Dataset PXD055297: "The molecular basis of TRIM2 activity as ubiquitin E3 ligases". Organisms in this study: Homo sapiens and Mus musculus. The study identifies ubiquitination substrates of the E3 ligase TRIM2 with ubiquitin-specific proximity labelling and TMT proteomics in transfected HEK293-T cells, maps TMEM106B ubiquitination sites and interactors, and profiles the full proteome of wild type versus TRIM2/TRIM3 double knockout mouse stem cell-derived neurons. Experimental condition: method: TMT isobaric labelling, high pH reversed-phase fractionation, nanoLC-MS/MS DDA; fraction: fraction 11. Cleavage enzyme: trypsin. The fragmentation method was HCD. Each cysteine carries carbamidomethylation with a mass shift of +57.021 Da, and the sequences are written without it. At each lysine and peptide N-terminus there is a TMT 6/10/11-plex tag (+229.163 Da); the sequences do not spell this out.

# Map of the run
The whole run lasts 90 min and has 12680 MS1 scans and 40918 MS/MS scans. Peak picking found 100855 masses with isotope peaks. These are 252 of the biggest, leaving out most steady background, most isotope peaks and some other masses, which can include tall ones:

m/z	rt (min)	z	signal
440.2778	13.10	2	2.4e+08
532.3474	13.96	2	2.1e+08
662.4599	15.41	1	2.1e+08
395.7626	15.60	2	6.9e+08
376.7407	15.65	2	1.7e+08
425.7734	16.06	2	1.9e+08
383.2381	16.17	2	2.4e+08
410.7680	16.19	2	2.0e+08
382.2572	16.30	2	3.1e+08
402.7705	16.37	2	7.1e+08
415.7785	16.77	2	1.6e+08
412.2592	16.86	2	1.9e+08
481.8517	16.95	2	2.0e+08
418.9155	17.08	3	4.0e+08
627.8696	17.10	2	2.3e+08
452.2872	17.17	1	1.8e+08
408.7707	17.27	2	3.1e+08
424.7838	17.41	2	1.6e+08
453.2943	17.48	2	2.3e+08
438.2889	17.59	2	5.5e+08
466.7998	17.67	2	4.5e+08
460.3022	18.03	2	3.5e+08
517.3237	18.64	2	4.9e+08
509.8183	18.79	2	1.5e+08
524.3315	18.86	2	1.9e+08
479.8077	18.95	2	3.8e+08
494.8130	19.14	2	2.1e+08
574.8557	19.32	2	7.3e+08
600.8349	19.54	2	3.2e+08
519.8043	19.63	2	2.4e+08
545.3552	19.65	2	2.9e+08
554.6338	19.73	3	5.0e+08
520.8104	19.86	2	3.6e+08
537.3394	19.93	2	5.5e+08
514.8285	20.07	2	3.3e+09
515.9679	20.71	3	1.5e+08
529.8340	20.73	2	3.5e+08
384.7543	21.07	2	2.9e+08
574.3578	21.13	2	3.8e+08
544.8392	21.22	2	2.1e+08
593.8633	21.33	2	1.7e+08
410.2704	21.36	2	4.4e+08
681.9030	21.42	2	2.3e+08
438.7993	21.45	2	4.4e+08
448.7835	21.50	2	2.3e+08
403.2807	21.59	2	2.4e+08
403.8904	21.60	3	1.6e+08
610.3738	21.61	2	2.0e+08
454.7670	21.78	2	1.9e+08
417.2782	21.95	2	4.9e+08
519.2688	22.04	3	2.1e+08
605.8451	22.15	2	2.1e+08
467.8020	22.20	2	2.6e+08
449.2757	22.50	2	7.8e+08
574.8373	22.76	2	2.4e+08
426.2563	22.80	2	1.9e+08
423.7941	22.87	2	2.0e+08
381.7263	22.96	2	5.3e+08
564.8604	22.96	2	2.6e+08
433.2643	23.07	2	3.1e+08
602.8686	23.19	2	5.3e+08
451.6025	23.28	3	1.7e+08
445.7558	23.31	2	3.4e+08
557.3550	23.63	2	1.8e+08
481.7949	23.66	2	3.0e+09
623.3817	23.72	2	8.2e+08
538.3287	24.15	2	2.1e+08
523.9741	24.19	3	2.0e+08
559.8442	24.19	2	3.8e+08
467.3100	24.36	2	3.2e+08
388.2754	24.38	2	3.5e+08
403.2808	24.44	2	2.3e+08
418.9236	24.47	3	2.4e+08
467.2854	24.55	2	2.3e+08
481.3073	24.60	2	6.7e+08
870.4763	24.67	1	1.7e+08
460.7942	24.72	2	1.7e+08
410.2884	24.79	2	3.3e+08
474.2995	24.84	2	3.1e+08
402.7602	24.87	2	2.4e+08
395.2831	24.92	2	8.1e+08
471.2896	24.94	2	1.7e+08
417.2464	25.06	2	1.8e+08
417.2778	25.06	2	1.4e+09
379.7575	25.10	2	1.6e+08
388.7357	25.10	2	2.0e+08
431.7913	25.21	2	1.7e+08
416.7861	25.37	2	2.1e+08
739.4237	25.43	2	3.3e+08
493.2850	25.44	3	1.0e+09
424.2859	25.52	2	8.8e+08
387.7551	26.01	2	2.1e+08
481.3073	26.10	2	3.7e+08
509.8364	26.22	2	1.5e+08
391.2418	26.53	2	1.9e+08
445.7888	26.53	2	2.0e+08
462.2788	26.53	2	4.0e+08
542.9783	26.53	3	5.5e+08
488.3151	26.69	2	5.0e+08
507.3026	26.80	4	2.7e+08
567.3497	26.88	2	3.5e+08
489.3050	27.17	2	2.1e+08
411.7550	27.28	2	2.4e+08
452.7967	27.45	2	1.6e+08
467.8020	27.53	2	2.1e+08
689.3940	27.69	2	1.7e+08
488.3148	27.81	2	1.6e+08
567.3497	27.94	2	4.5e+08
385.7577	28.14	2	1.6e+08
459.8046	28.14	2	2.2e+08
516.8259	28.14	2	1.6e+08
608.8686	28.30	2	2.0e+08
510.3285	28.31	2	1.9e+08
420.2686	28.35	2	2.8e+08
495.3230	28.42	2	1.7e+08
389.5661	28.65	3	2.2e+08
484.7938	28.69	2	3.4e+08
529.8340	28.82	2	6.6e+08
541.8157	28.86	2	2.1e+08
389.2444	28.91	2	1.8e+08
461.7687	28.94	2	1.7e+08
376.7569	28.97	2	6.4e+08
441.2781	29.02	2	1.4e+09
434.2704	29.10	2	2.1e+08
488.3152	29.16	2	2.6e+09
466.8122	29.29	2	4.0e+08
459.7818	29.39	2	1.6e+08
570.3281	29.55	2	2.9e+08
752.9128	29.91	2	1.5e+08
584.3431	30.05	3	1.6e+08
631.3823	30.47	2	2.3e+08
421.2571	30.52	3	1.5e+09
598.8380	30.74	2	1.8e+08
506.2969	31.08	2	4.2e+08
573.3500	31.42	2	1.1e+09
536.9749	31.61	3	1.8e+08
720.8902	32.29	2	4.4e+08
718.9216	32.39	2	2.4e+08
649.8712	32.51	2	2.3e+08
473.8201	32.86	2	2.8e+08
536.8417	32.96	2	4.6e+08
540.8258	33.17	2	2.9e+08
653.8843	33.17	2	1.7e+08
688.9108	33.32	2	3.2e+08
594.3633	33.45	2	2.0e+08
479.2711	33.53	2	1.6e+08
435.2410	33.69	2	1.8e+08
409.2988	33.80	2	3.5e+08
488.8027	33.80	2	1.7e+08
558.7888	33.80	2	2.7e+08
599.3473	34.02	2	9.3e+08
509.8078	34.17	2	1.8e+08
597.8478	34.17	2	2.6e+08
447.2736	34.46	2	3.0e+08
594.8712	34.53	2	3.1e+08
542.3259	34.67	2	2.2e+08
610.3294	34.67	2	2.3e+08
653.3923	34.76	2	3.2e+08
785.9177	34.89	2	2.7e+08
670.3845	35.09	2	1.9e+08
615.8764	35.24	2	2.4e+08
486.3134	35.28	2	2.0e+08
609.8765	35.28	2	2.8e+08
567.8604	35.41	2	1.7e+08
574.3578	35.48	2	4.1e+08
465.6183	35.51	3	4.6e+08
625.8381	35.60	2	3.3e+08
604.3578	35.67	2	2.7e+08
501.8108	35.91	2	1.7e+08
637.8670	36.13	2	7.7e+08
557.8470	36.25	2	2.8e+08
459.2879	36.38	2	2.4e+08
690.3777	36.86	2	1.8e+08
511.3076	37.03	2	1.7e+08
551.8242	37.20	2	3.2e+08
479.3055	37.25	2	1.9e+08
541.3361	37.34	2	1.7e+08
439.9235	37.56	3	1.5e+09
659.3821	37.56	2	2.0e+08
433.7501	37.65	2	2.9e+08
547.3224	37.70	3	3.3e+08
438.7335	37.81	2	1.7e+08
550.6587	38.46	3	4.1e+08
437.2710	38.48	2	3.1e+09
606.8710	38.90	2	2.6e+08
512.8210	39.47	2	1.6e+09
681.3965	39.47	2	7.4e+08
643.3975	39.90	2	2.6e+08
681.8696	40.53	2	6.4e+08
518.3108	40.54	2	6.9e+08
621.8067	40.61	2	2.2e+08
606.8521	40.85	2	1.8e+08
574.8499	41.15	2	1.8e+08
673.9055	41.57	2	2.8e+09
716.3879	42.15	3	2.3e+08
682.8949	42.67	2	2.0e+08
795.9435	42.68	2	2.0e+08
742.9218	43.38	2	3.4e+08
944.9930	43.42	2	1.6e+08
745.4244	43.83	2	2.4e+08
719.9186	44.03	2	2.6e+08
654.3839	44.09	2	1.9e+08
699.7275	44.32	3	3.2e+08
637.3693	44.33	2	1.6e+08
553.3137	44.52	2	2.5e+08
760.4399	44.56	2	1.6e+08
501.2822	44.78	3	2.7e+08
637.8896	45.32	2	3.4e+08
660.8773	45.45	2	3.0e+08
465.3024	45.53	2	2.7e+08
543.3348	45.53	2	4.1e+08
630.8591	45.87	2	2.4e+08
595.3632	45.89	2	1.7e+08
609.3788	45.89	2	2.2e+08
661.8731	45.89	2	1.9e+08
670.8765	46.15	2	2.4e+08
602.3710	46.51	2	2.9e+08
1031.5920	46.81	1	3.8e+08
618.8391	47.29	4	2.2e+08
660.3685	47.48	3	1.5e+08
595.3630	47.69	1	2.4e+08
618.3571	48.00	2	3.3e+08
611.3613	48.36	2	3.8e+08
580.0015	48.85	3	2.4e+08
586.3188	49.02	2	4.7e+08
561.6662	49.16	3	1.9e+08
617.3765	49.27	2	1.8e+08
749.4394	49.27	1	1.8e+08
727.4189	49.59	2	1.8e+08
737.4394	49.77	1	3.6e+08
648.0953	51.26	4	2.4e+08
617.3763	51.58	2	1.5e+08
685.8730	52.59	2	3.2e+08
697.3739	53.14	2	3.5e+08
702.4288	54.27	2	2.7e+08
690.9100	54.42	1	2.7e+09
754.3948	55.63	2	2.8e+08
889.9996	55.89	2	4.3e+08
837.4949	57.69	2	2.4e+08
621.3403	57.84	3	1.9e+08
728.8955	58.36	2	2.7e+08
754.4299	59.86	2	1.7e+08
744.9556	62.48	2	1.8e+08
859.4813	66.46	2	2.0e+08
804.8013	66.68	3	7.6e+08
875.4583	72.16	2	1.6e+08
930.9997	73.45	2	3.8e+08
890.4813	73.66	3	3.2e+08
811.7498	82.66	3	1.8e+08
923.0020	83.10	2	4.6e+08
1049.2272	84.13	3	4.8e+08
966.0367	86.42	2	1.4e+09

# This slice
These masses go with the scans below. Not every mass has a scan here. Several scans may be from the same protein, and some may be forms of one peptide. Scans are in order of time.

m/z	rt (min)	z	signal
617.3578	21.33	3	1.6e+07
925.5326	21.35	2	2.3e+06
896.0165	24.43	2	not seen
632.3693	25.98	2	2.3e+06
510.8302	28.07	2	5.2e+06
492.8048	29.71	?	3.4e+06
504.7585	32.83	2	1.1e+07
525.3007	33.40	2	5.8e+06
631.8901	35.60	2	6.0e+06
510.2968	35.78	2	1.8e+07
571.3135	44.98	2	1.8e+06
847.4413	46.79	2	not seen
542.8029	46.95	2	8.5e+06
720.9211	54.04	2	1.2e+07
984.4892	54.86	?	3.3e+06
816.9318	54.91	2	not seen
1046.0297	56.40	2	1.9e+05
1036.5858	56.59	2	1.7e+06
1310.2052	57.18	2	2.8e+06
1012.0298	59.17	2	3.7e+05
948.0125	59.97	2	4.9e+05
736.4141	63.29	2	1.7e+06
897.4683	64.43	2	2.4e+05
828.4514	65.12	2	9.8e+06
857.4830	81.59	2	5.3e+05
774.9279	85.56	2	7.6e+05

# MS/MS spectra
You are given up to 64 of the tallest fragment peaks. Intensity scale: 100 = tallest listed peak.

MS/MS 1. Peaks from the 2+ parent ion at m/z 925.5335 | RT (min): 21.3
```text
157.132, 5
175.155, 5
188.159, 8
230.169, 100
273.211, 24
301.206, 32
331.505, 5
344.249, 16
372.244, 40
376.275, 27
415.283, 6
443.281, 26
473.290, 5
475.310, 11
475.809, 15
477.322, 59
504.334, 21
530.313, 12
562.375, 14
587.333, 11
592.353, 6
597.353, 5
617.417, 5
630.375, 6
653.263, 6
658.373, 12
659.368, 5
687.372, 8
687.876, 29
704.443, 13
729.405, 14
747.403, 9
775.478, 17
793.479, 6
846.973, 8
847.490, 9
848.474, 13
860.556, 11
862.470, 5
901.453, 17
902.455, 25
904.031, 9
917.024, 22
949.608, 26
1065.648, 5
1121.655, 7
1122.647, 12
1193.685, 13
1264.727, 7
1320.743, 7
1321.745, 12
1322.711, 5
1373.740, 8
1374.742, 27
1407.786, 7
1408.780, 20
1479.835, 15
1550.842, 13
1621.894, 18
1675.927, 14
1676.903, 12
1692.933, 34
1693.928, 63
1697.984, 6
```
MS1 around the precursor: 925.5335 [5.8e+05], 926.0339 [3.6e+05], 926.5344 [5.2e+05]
Peptide: AAASGAAGDKDTK (0.99)
Protein: Cytoskeleton-associated protein 5 (Ckap5, A2AGT5)
Peak labels: 230.169 (cleaved tag), 273.211 (a1), 301.206 (b1), 344.249 (a2), 372.244 (b2), 376.275 (y1), 415.283 (a3), 443.281 (b3), 477.322 (y2), 530.313 (b4), 587.333 (b5), 592.353 (y3), 630.375 (a6), 658.373 (b6), 687.372 (b11(2+)), 729.405 (b7), 901.453 (b9), 917.024 (parent-NH3(2+)), 949.608 (y4), 1121.655 (y6), 1320.743 (y9), 1373.740 (b11), 1407.786 (y10)

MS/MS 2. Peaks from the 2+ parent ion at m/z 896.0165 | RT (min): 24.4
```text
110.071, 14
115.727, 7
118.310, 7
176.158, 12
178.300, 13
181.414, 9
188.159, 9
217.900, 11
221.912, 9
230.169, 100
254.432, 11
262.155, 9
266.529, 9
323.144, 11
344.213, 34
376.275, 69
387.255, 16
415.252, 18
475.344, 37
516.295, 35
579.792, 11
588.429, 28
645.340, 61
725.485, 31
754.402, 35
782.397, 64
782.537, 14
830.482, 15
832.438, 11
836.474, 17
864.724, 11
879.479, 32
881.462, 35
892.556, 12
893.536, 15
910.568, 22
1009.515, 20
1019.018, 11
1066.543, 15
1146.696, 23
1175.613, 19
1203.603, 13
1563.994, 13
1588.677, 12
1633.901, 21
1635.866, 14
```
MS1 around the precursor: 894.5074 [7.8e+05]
Peptide: NATEHVQGHLVK (0.99)
Protein: Beta-adrenergic receptor kinase 1 (Grk2, Q99MK8)
Peak labels: 110.071 (imm H), 230.169 (cleaved tag), 323.144 (internal QGH), 344.213 (b1), 376.275 (y1), 387.255 (a2), 415.252 (b2), 475.344 (y2), 516.295 (b3), 588.429 (y3), 645.340 (b4), 725.485 (y4), 754.402 (a5), 782.397 (b5), 881.462 (b6), 893.536 (y6-NH3), 910.568 (y6), 1009.515 (b7), 1066.543 (b8), 1146.696 (y8), 1175.613 (a9), 1203.603 (b9)

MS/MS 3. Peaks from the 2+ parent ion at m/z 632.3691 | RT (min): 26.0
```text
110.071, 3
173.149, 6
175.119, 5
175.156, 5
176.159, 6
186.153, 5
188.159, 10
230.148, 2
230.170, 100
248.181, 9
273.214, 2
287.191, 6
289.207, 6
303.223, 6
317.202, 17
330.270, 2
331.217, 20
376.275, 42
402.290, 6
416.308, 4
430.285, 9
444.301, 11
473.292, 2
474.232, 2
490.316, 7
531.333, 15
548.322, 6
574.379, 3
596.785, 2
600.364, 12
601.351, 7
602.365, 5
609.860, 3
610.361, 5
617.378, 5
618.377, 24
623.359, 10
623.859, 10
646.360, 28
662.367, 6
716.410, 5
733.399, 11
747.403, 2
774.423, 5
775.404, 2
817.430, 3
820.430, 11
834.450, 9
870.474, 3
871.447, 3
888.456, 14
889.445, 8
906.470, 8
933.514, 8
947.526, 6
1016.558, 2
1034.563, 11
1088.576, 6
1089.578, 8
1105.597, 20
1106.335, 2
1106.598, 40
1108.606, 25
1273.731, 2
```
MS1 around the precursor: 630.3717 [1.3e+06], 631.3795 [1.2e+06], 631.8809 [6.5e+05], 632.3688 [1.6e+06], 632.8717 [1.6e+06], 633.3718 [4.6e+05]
Peptide: SLTDQNK (0.90)
Protein: Rearranged L-myc fusion sequence (Rlf, A2A7F4)
Peak labels: 230.170 (cleaved tag), 289.207 (a1), 317.202 (b1), 376.275 (y1), 402.290 (a2), 430.285 (b2), 473.292 (y2-NH3), 490.316 (y2), 531.333 (b3), 600.364 (y3-H2O), 601.351 (y3-NH3), 618.377 (y3), 623.359 (parent-H2O(2+)), 623.859 (parent-NH3(2+)), 646.360 (b4), 733.399 (y4), 774.423 (b5), 817.430 (y5-NH3), 834.450 (y5), 888.456 (b6), 947.526 (y6)

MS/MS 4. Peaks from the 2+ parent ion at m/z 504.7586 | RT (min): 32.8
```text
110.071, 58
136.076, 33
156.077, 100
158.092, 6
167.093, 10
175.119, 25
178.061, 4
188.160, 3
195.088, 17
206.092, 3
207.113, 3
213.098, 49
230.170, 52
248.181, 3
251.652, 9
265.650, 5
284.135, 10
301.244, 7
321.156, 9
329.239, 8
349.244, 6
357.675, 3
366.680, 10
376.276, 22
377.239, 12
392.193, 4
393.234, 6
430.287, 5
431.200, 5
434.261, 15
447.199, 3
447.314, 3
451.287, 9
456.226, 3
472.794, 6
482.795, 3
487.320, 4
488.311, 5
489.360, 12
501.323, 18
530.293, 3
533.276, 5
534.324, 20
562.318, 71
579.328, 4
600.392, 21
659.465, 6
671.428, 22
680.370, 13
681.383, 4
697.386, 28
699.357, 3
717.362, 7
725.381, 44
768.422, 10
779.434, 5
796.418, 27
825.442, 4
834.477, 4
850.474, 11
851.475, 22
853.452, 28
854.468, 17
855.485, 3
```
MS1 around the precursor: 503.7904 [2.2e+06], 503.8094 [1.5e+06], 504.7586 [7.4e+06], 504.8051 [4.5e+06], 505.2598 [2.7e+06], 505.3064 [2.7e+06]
Peptide: FGQYAGH (0.98)
Protein: Cytoskeleton-associated protein 5 (Ckap5, A2AGT5)
Peak labels: 110.071 (imm H), 136.076 (imm Y), 156.077 (y1), 195.088 (y2-H2O), 213.098 (y2), 230.170 (cleaved tag), 284.135 (y3), 349.244 (a1), 377.239 (b1), 434.261 (b2), 447.199 (y4), 534.324 (a3), 562.318 (b3), 697.386 (a4), 725.381 (b4), 768.422 (a5), 796.418 (b5)

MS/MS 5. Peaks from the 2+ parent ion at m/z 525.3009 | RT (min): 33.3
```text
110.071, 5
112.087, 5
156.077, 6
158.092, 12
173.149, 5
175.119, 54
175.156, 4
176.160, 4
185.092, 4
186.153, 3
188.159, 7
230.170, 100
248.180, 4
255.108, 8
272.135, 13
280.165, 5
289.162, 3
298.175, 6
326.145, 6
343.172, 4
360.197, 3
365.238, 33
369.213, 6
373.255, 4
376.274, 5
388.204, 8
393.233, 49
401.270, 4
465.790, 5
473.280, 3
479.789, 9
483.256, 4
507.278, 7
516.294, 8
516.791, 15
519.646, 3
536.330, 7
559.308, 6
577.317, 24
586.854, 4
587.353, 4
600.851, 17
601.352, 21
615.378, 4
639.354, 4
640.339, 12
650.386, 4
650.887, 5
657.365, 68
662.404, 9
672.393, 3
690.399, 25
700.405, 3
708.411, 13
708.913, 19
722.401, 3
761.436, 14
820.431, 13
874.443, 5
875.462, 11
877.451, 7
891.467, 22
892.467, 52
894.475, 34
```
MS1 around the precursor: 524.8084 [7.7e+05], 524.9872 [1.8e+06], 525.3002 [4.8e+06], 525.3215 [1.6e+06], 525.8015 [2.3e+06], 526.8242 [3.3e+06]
Peptide: YPSLANR (0.99)
Protein: Dynamin-1-like protein (Dnm1l, Q8K1M6) (or a close relative)
Peak labels: 112.087 (imm R-NH3), 158.092 (y1-NH3), 175.119 (y1), 185.092 (internal PS), 230.170 (cleaved tag), 272.135 (y2-NH3), 280.165 (internal PSL-H2O), 289.162 (y2), 298.175 (internal PSL), 343.172 (y3-NH3), 360.197 (y3), 365.238 (a1), 369.213 (internal PSLA), 393.233 (b1), 473.280 (y4), 483.256 (internal PSLAN), 516.294 (parent-H2O(2+)), 516.791 (parent-NH3(2+)), 559.308 (b3-H2O), 577.317 (b3), 639.354 (y6-H2O), 640.339 (y6-NH3), 657.365 (y6), 662.404 (a4), 672.393 (b4-H2O), 690.399 (b4), 761.436 (b5)

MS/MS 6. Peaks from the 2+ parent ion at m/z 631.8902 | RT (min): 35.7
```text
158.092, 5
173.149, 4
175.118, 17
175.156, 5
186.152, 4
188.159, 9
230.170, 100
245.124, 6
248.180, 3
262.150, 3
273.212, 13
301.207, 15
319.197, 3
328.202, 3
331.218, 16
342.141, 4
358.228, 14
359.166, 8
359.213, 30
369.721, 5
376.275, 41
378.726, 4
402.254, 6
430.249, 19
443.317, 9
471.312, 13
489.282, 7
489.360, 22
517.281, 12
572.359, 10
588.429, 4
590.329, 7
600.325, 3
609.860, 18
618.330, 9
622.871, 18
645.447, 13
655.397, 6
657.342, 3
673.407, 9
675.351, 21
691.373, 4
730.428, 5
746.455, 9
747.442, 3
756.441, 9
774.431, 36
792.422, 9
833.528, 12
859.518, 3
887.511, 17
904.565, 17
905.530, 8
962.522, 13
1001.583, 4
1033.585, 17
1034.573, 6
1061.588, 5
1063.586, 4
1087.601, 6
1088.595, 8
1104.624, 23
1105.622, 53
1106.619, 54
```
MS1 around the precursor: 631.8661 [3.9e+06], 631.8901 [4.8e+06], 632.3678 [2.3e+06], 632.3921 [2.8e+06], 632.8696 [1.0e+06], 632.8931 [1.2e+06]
Peptide: EASTGVLK (0.99)
Protein: Cytoskeleton-associated protein 5 (Ckap5, A2AGT5)
Peak labels: 230.170 (cleaved tag), 331.218 (a1), 359.213 (b1), 376.275 (y1), 402.254 (a2), 430.249 (b2), 489.282 (a3), 489.360 (y2), 517.281 (b3), 588.429 (y3), 600.325 (b4-H2O), 618.330 (b4), 645.447 (y4), 657.342 (b5-H2O), 675.351 (b5), 833.528 (y6), 887.511 (b7), 904.565 (y7)

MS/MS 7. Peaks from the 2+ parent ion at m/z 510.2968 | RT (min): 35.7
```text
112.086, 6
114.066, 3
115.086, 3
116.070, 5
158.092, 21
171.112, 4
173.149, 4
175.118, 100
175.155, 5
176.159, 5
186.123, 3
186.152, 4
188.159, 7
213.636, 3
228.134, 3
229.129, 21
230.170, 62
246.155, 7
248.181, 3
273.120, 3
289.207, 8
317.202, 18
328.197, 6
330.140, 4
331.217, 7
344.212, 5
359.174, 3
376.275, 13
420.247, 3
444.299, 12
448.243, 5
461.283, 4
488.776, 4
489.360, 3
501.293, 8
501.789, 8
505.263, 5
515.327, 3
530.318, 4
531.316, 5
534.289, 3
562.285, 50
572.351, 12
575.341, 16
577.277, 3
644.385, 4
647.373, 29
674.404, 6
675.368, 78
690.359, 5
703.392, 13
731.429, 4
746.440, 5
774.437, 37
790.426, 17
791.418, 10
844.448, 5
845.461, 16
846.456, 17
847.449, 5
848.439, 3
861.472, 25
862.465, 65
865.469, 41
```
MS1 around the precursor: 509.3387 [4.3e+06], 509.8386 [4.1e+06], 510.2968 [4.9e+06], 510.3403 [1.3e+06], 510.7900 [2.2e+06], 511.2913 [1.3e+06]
Peptide: SMGGLVAR (0.99)
Protein: GPI inositol-deacylase (Pgap1, Q3UUQ7)
Peak labels: 112.086 (imm R-NH3), 158.092 (y1-NH3), 171.112 (internal GL), 175.118 (y1), 228.134 (internal GGL), 229.129 (y2-NH3), 230.170 (cleaved tag), 246.155 (y2), 289.207 (a1), 317.202 (b1), 328.197 (y3-NH3), 359.174 (internal MGGL), 420.247 (a2), 448.243 (b2), 501.293 (parent-H2O(2+)), 505.263 (b3), 515.327 (y5), 534.289 (a4), 562.285 (b4), 572.351 (y6), 647.373 (a5), 675.368 (b5), 703.392 (y7), 746.440 (a6), 774.437 (b6)

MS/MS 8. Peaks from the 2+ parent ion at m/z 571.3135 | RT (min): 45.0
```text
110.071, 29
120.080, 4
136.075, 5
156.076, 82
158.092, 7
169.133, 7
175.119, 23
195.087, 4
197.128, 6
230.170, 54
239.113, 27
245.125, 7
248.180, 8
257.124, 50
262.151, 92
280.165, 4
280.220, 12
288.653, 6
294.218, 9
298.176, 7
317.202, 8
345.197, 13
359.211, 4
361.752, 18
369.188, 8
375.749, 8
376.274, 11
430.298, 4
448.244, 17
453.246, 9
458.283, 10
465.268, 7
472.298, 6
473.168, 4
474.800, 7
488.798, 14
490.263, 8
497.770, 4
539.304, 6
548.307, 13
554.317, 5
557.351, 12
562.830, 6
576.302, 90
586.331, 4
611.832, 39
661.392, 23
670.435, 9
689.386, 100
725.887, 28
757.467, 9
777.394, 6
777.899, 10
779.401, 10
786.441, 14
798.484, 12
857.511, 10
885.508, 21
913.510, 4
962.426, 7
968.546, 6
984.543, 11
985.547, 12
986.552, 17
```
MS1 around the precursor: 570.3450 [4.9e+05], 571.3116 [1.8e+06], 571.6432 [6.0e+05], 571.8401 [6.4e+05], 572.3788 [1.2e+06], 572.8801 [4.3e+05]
Peptide: SMQLPVTH (0.99)
Protein: GPI inositol-deacylase (Pgap1, Q3UUQ7)
Peak labels: 110.071 (imm H), 156.076 (y1), 169.133 (internal PV-CO), 197.128 (internal PV), 230.170 (cleaved tag), 239.113 (y2-H2O), 257.124 (y2), 280.165 (internal PVT-H2O), 298.176 (internal PVT), 317.202 (b1), 448.244 (b2), 453.246 (y4), 548.307 (a3), 576.302 (b3), 661.392 (a4), 689.386 (b4), 786.441 (b5), 857.511 (a6), 885.508 (b6), 968.546 (b7-H2O), 986.552 (b7)

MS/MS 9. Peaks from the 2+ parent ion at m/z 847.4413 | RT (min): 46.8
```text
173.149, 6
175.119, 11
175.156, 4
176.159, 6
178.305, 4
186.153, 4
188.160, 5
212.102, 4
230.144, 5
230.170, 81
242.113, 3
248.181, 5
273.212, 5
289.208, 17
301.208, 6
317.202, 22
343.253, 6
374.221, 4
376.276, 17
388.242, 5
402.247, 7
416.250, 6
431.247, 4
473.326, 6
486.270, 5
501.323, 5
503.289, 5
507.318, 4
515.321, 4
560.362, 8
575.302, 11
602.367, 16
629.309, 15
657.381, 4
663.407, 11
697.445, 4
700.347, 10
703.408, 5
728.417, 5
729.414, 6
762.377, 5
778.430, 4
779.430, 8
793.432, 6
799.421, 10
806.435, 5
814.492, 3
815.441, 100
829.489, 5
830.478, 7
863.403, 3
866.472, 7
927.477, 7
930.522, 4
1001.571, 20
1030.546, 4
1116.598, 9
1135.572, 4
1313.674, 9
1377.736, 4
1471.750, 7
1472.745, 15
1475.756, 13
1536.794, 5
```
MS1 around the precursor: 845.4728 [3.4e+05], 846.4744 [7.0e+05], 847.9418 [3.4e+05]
Peptide: SGGM[Oxidation]DAVQTVTGGLR (0.99)
Protein: EH domain-containing protein 4 (Ehd4, Q9EQP2)
Peak labels: 175.119 (y1), 230.170 (cleaved tag), 289.208 (a1), 317.202 (b1), 374.221 (b2), 402.247 (y4), 431.247 (b3), 486.270 (y5-NH3), 503.289 (y5), 602.367 (y6), 629.309 (b5-CH4SO), 700.347 (b6-CH4SO), 703.408 (y7), 815.441 (parent-CH4SO(2+)), 863.403 (b7), 927.477 (b8-CH4SO), 930.522 (y9), 1001.571 (y10), 1116.598 (y11), 1313.674 (y14-CH4SO)

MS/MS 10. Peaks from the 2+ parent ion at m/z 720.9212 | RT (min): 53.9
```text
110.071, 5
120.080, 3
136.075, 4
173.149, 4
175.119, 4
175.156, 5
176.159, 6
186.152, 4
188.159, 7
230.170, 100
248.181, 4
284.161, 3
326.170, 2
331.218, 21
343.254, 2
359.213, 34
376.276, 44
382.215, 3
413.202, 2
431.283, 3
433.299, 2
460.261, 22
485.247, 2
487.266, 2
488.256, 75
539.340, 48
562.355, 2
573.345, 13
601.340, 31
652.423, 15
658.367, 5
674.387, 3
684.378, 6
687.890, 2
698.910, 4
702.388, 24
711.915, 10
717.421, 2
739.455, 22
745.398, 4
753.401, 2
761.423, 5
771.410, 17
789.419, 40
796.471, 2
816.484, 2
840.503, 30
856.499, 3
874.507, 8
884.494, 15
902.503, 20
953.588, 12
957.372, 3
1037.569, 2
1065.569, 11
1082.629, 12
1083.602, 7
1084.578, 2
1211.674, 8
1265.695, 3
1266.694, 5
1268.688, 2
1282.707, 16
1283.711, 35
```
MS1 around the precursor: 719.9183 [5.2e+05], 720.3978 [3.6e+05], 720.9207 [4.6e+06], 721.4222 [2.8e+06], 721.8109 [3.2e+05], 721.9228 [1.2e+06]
Peptide: EEITSIYK (0.99)
Protein: GPI inositol-deacylase (Pgap1, Q3UUQ7)
Peak labels: 136.075 (imm Y), 230.170 (cleaved tag), 331.218 (a1), 359.213 (b1), 376.276 (y1), 460.261 (a2), 488.256 (b2), 539.340 (y2), 573.345 (a3), 601.340 (b3), 652.423 (y3), 684.378 (b4-H2O), 702.388 (b4), 711.915 (parent-H2O(2+)), 739.455 (y4), 761.423 (a5), 771.410 (b5-H2O), 789.419 (b5), 840.503 (y5), 874.507 (a6), 884.494 (b6-H2O), 902.503 (b6), 953.588 (y6), 1037.569 (a7), 1065.569 (b7), 1082.629 (y7)

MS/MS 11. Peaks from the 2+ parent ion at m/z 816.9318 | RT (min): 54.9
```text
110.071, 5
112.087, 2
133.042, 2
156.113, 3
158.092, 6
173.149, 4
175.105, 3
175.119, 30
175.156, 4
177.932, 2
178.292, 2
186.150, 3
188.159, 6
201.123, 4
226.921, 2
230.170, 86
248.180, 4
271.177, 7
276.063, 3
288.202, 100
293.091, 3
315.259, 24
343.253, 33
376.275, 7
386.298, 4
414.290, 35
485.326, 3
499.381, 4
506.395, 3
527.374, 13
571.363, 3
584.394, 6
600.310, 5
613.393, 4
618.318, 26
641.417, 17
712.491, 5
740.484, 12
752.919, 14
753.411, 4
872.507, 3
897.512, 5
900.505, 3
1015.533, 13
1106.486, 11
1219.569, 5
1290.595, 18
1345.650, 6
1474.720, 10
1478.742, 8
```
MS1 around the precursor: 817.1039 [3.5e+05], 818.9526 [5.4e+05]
Peptide: IALGGVCDQSDIR (0.99)
Protein: Lon protease homolog 2, peroxisomal (Lonp2, Q9DBN5)
Peak labels: 112.087 (imm R-NH3), 133.042 (imm C(cam)), 158.092 (y1-NH3), 175.119 (y1), 230.170 (cleaved tag), 271.177 (y2-NH3), 276.063 (internal CD), 288.202 (y2), 315.259 (a1), 343.253 (b1), 386.298 (a2), 414.290 (b2), 499.381 (a3), 527.374 (b3), 584.394 (b4), 600.310 (y5-H2O), 618.318 (y5), 641.417 (b5), 712.491 (a6), 740.484 (b6), 1015.533 (b8), 1106.486 (y10), 1219.569 (y11), 1290.595 (y12), 1345.650 (b11)

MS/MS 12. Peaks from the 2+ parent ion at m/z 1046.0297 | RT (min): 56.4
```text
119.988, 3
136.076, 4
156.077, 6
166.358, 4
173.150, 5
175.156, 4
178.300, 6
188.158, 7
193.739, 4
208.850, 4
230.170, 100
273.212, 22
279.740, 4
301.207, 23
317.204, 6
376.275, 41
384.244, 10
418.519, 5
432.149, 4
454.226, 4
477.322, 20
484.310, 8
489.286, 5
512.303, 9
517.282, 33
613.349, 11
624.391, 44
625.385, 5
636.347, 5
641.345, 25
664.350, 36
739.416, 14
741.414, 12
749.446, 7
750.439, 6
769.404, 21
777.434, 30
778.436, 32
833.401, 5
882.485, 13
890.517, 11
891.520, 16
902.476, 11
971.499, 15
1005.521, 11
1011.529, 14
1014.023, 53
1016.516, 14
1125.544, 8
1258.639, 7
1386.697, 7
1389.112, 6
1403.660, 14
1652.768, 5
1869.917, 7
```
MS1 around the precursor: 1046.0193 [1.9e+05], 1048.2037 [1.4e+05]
Peptide: AM[Oxidation]QEQLENYDFTK (0.99)
Protein: EH domain-containing protein 4 (Ehd4, Q9EQP2)
Peak labels: 136.076 (imm Y), 230.170 (cleaved tag), 273.212 (a1), 301.207 (b1), 376.275 (y1), 384.244 (b2-CH4SO), 477.322 (y2), 512.303 (b3-CH4SO), 624.391 (y3), 641.345 (b4-CH4SO), 739.416 (y4), 769.404 (b5-CH4SO), 833.401 (b5), 882.485 (b6-CH4SO), 902.476 (y5), 1011.529 (b7-CH4SO), 1014.023 (parent-CH4SO(2+)), 1016.516 (y6), 1258.639 (y8), 1386.697 (y9), 1403.660 (b10-CH4SO)

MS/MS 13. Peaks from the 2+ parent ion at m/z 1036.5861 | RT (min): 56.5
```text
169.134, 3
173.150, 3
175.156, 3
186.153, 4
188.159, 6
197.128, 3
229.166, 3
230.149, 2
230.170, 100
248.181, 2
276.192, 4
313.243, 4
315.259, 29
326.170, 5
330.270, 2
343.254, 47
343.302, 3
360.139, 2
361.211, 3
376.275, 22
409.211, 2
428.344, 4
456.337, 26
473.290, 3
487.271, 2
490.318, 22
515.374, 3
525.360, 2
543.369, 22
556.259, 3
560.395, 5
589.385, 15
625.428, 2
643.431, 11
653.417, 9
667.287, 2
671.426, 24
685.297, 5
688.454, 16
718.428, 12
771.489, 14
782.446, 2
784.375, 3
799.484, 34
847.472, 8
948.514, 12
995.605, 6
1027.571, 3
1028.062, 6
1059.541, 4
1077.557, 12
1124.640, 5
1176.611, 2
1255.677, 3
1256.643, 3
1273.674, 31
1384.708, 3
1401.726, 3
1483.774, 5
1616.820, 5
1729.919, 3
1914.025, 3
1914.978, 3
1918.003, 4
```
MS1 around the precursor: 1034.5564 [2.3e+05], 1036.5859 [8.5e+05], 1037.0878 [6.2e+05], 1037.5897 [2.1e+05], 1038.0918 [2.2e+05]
Peptide: ILSQQPVETEEVNK (0.99)
Protein: Rearranged L-myc fusion sequence (Rlf, A2A7F4)
Peak labels: 169.134 (internal PV-CO), 197.128 (internal PV), 230.170 (cleaved tag), 315.259 (a1), 326.170 (internal PVE), 343.254 (b1), 360.139 (internal ETE), 376.275 (y1), 428.344 (a2), 456.337 (b2), 473.290 (y2-NH3), 490.318 (y2), 515.374 (a3), 525.360 (b3-H2O), 543.369 (b3), 556.259 (internal PVETE), 589.385 (y3), 643.431 (a4), 653.417 (b4-H2O), 671.426 (b4), 685.297 (internal PVETEE), 718.428 (y4), 771.489 (a5), 799.484 (b5), 847.472 (y5), 948.514 (y6), 995.605 (b7), 1027.571 (parent-H2O(2+)), 1028.062 (parent-NH3(2+)), 1059.541 (y7-H2O), 1077.557 (y7), 1124.640 (b8), 1255.677 (y9-H2O), 1256.643 (y9-NH3), 1273.674 (y9), 1384.708 (y10-NH3), 1401.726 (y10), 1483.774 (b11), 1616.820 (y12), 1729.919 (y13)

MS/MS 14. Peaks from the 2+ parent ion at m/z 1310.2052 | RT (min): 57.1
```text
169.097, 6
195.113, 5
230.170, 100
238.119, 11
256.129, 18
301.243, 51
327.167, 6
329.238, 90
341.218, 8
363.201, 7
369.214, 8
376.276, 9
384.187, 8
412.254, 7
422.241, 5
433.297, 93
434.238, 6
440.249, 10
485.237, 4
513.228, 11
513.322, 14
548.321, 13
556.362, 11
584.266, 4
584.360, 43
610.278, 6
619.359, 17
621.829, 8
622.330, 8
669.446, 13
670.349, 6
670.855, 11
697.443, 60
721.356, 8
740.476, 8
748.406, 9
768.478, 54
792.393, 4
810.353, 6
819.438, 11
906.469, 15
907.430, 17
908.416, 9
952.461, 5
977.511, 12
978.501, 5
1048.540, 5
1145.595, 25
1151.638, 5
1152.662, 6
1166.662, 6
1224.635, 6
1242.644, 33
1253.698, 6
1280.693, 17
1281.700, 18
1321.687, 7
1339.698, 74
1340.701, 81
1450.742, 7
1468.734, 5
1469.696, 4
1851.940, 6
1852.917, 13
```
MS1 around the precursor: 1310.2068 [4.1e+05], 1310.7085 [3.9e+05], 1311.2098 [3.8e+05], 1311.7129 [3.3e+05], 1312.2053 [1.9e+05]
Peptide: VPSALAPASQEPPPAASAEADGK (0.99)
Protein: Dynamin-1-like protein (Dnm1l, Q8K1M6)
Peak labels: 169.097 (internal AP), 195.113 (internal PP), 230.170 (cleaved tag), 238.119 (internal PSA-H2O), 256.129 (internal PSA), 301.243 (a1), 327.167 (internal APAS), 329.238 (b1), 363.201 (internal PPPA), 369.214 (internal PSAL), 376.276 (y1), 384.187 (internal PASQ), 433.297 (y2), 434.238 (internal PPPAA), 440.249 (internal PSALA), 513.228 (internal PASQE), 513.322 (b3), 548.321 (y3), 556.362 (a4), 584.360 (b4), 610.278 (internal PASQEP), 619.359 (y4), 621.829 (y11(2+)), 622.330 (y11(2+) M+1), 669.446 (a5), 670.349 (y12(2+)), 697.443 (b5), 748.406 (y5), 768.478 (b6), 819.438 (y6), 906.469 (y7), 977.511 (y8), 1048.540 (y9), 1145.595 (y10), 1224.635 (y11-H2O), 1242.644 (y11), 1280.693 (b11), 1281.700 (b11 M+1), 1321.687 (y12-H2O), 1339.698 (y12), 1340.701 (y12 M+1), 1450.742 (y13-H2O), 1468.734 (y13), 1851.940 (y17)

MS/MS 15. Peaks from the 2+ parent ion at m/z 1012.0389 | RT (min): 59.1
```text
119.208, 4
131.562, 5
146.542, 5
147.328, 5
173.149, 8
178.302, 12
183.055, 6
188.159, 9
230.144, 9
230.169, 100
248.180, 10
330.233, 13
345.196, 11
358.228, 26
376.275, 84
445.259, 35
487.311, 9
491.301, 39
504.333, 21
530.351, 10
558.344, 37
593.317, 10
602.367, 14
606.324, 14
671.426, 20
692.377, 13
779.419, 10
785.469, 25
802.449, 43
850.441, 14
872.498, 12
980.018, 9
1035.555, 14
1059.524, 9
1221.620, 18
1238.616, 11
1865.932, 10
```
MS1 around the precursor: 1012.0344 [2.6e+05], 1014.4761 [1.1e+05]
Peptide: QSLLNSYGEPVDDK (0.99)
Protein: Dynamin-1-like protein (Dnm1l, Q8K1M6)
Peak labels: 230.169 (cleaved tag), 330.233 (a1), 358.228 (b1), 376.275 (y1), 445.259 (b2), 491.301 (y2), 530.351 (a3), 558.344 (b3), 606.324 (y3), 671.426 (b4), 785.469 (b5), 802.449 (y5), 872.498 (b6), 1035.555 (b7), 1221.620 (b9), 1238.616 (y9)

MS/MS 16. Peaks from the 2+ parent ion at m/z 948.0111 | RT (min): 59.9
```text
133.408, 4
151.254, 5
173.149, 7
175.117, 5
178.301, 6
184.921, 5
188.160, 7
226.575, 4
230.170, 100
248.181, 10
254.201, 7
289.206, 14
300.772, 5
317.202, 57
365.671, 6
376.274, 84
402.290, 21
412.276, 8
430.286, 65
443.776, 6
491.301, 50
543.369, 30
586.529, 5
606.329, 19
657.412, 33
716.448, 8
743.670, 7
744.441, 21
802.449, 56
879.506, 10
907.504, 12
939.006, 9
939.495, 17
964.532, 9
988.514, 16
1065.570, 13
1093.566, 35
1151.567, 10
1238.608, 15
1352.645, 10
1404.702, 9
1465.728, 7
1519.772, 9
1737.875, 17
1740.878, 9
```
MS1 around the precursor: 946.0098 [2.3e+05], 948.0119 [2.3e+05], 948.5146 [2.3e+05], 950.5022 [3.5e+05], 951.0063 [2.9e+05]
Against scan 15, the neutral mass is about 128.06 Da lighter. Recurring here: that scan's y1, y2, y3, y5 and y9. Moved by the same mass: that scan's b2 to 317.202 (b1 here), b3 to 430.286 (b2 here), b4 to 543.369 (b3 here), b5 to 657.412 (b4 here), b6 to 744.441 (b5 here).
Peptide: SLLNSYGEPVDDK (0.99)
Protein: Dynamin-1-like protein (Dnm1l, Q8K1M6)
Peak labels: 230.170 (cleaved tag), 289.206 (a1), 317.202 (b1), 376.274 (y1), 402.290 (a2), 412.276 (b2-H2O), 430.286 (b2), 491.301 (y2), 543.369 (b3), 606.329 (y3), 657.412 (b4), 716.448 (a5), 744.441 (b5), 802.449 (y5), 879.506 (a6), 907.504 (b6), 939.006 (parent-H2O(2+)), 939.495 (parent-NH3(2+)), 964.532 (b7), 988.514 (y7), 1065.570 (a8), 1093.566 (b8), 1151.567 (y8), 1238.608 (y9), 1352.645 (y10), 1404.702 (b11), 1465.728 (y11)

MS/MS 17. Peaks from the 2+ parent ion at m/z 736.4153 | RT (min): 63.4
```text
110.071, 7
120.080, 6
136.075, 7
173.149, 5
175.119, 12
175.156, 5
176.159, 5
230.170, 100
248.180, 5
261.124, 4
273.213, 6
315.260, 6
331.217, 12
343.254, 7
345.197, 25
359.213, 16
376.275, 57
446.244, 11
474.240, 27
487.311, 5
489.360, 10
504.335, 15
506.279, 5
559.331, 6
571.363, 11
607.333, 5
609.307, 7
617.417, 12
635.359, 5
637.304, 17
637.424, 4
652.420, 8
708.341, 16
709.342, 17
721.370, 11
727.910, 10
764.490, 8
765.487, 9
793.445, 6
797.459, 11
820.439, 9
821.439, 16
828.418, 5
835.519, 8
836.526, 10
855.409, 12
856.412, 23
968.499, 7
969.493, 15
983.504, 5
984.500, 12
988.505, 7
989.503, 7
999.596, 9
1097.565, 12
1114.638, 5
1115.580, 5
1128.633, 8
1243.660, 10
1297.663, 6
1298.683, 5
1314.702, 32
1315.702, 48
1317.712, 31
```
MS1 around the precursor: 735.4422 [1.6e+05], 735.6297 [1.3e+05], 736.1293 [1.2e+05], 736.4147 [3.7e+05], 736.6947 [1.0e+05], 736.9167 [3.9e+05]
Peptide: DEYAFLQK (0.99)
Protein: Dynamin-1-like protein (Dnm1l, Q8K1M6)
Peak labels: 120.080 (imm F), 136.075 (imm Y), 230.170 (cleaved tag), 345.197 (b1), 376.275 (y1), 446.244 (a2), 474.240 (b2), 487.311 (y2-NH3), 504.335 (y2), 609.307 (a3), 617.417 (y3), 637.304 (b3), 708.341 (b4), 764.490 (y4), 835.519 (y5), 855.409 (b5), 968.499 (b6)
Another precursor seems to contribute: EFTNVYIK, 2+, precursor 736.43. Ions: 489.360 (y2), 506.279 (b2), 607.333 (b3), 652.420 (y3), 721.370 (b4), 820.439 (b5), 983.504 (b6)

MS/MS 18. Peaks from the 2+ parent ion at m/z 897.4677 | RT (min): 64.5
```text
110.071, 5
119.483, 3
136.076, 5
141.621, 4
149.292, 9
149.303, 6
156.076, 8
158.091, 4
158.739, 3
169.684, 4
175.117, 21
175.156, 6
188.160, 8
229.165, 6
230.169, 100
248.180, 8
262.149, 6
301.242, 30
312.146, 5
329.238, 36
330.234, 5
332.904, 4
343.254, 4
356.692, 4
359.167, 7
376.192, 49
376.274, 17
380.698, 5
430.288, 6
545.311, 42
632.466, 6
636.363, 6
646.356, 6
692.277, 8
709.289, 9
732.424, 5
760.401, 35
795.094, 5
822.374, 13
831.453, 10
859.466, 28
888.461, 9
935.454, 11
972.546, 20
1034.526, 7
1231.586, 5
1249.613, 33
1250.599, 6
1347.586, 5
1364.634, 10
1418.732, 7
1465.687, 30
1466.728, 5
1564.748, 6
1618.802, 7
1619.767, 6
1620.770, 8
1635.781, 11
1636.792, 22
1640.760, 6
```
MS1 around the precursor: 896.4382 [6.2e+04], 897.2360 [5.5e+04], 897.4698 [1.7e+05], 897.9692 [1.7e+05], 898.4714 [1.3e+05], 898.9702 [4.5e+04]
Peptide: VTDTNVILSMDNSR (0.99)
Protein: Keratin, type II cytoskeletal 2 epidermal (KRT2, P35908, Homo sapiens) (or a close relative), a common contaminant
Peak labels: 158.091 (y1-NH3), 175.117 (y1), 230.169 (cleaved tag), 262.149 (y2), 301.242 (a1), 329.238 (b1), 359.167 (y3-NH3), 376.192 (y3), 430.288 (b2), 545.311 (b3), 646.356 (b4), 709.289 (y6), 760.401 (b5), 822.374 (y7), 859.466 (b6), 888.461 (parent-H2O(2+)), 935.454 (y8), 972.546 (b7), 1034.526 (y9), 1249.613 (y11), 1364.634 (y12), 1418.732 (b11), 1465.687 (y13)

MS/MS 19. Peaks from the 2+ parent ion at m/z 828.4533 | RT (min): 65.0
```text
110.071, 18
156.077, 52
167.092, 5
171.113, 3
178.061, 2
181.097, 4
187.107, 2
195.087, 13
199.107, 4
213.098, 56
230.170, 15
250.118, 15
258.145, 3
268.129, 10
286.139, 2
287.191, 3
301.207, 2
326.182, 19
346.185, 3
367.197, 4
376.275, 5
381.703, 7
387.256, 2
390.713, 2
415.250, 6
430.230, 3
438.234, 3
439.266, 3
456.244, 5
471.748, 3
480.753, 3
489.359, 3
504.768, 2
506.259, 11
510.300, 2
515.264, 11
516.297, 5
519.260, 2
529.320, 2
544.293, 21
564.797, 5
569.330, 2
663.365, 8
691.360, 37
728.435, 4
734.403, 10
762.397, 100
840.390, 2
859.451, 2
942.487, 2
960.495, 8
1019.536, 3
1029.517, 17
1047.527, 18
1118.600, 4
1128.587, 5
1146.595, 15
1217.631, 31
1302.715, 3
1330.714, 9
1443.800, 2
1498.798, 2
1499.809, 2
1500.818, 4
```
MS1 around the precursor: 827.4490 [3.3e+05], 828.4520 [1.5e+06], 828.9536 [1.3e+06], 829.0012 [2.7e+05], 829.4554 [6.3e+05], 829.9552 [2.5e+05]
Peptide: GQEFAPTSVAIIGH (0.99)
Protein: GPI inositol-deacylase (Pgap1, Q3UUQ7)
Peak labels: 110.071 (imm H), 156.077 (y1), 171.113 (internal VA), 181.097 (internal PT-H2O), 187.107 (internal SV), 195.087 (y2-H2O), 199.107 (internal PT), 213.098 (y2), 230.170 (cleaved tag), 258.145 (internal SVA), 268.129 (internal PTS-H2O), 286.139 (internal PTS), 287.191 (b1), 326.182 (y3), 387.256 (a2), 415.250 (b2), 439.266 (y4), 456.244 (internal PTSVA), 510.300 (y5), 516.297 (a3), 544.293 (b3), 569.330 (internal PTSVAI), 663.365 (a4), 691.360 (b4), 734.403 (a5), 762.397 (b5), 859.451 (b6), 942.487 (b7-H2O), 960.495 (b7), 1019.536 (a8), 1029.517 (b8-H2O), 1047.527 (b8), 1118.600 (a9), 1128.587 (b9-H2O), 1146.595 (b9), 1217.631 (b10), 1302.715 (a11), 1330.714 (b11), 1443.800 (b12), 1500.818 (b13)

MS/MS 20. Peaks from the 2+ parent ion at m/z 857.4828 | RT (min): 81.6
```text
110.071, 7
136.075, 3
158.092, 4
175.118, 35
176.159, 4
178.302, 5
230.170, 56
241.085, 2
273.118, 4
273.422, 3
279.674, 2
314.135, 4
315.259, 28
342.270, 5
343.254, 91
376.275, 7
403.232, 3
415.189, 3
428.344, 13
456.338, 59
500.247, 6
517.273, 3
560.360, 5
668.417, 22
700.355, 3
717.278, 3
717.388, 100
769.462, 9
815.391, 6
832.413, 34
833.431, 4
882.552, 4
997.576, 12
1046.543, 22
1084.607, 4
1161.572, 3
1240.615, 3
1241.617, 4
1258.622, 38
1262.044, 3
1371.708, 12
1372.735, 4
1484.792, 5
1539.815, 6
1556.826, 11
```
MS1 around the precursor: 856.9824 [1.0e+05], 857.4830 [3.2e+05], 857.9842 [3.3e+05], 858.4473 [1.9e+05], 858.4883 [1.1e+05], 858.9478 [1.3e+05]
Peptide: LLPDTIN[Deamidated]SINLDR (0.99)
Protein: Cytoskeleton-associated protein 5 (Ckap5, A2AGT5)
Peak labels: 158.092 (y1-NH3), 175.118 (y1), 230.170 (cleaved tag), 273.118 (y2-NH3), 314.135 (internal PDT), 315.259 (a1), 343.254 (b1), 403.232 (y3), 428.344 (a2), 456.338 (b2), 500.247 (y4-NH3), 517.273 (y4), 668.417 (b4), 700.355 (y6-NH3), 717.388 (y6), 769.462 (b5), 815.391 (y7-NH3), 832.413 (y7), 882.552 (b6), 997.576 (b7), 1046.543 (y9), 1084.607 (b8), 1161.572 (y10), 1240.615 (y11-H2O), 1241.617 (y11-H2O M+1), 1258.622 (y11), 1371.708 (y12)

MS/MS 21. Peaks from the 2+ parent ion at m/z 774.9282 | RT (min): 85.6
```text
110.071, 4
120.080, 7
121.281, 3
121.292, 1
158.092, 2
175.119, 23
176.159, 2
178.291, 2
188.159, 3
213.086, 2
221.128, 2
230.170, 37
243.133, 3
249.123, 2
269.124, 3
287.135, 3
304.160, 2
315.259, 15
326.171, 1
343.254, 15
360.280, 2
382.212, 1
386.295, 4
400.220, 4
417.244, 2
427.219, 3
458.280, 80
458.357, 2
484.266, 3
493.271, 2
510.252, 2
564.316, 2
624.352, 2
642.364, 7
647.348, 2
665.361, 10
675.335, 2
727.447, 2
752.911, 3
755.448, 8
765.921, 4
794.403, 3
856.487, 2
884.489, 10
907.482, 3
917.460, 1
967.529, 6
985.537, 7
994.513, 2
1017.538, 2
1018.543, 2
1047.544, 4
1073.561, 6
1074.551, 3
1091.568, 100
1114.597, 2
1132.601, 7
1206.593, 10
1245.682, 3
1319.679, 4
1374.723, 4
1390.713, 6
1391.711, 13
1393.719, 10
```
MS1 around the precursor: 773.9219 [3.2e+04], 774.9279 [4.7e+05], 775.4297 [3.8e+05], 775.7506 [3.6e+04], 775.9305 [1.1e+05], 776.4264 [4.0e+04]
Peptide: IDPSLETFLER (0.99)
Protein: Rearranged L-myc fusion sequence (Rlf, A2A7F4)
Peak labels: 120.080 (imm F), 158.092 (y1-NH3), 175.119 (y1), 213.086 (internal DP), 221.128 (internal TF-CO), 230.170 (cleaved tag), 243.133 (internal LE), 249.123 (internal TF), 287.135 (y2-NH3), 304.160 (y2), 315.259 (a1), 343.254 (b1), 400.220 (y3-NH3), 417.244 (y3), 427.219 (internal PSLE), 458.280 (b2), 564.316 (y4), 624.352 (b4-H2O), 642.364 (b4), 647.348 (y5-H2O), 665.361 (y5), 675.335 (internal PSLETF), 727.447 (a5), 755.448 (b5), 765.921 (parent-H2O(2+)), 794.403 (y6), 884.489 (b6), 907.482 (y7), 967.529 (b7-H2O), 985.537 (b7), 994.513 (y8), 1073.561 (y9-H2O), 1074.551 (y9-NH3), 1091.568 (y9), 1114.597 (b8-H2O), 1132.601 (b8), 1206.593 (y10), 1245.682 (b9), 1374.723 (b10)

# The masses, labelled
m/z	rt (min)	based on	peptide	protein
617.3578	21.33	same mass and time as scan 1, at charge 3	AAASGAAGDKDTK	Ckap5
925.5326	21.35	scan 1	AAASGAAGDKDTK	Ckap5
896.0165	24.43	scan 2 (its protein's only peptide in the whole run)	NATEHVQGHLVK	Grk2 (rests on one peptide)
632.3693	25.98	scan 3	SLTDQNK	Rlf
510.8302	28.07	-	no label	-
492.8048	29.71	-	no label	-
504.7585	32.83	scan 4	FGQYAGH	Ckap5
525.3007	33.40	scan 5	YPSLANR	Dnm1l (or a close relative)
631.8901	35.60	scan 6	EASTGVLK	Ckap5
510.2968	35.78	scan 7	SMGGLVAR	Pgap1
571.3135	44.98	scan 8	SMQLPVTH	Pgap1
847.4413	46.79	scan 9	SGGM[Oxidation]DAVQTVTGGLR	Ehd4
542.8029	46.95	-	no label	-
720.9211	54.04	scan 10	EEITSIYK	Pgap1
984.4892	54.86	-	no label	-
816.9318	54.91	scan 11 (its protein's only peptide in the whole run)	IALGGVCDQSDIR	Lonp2 (rests on one peptide)
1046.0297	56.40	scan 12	AM[Oxidation]QEQLENYDFTK	Ehd4
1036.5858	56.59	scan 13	ILSQQPVETEEVNK	Rlf
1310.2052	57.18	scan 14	VPSALAPASQEPPPAASAEADGK	Dnm1l
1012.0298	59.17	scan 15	QSLLNSYGEPVDDK	Dnm1l
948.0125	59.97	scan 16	SLLNSYGEPVDDK	Dnm1l
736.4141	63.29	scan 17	DEYAFLQK	Dnm1l
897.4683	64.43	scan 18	VTDTNVILSMDNSR	KRT2 of Homo sapiens (or a close relative), a contaminant
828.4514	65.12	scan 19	GQEFAPTSVAIIGH	Pgap1
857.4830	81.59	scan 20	LLPDTIN[Deamidated]SINLDR	Ckap5
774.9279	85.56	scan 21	IDPSLETFLER	Rlf

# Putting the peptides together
- Scans 1, 4, 6 and 20: 4 peptides of Cytoskeleton-associated protein 5 (Ckap5, A2AGT5). These scans cover residues 355-361, 521-533, 1633-1640 and 1719-1731 of its 2032 residues.
- Scans 3, 13 and 21: 3 peptides of Rearranged L-myc fusion sequence (Rlf, A2A7F4). These scans cover residues 192-205, 329-339 and 526-532 of its 1918 residues.
- Scans 5, 14, 15, 16 and 17: 5 peptides of Dynamin-1-like protein (Dnm1l, Q8K1M6). These scans cover residues 264-271, 273-279, 316-329 and 536-558 of its 736 residues. 1 of the peptides could also come from a close relative.
- Scans 7, 8, 10 and 19: 4 peptides of GPI inositol-deacylase (Pgap1, Q3UUQ7). These scans cover residues 160-181, 464-471 and 518-525 of its 922 residues.
- Scans 9 and 12: 2 peptides of EH domain-containing protein 4 (Ehd4, Q9EQP2). These scans cover residues 15-29 and 361-373 of its 541 residues.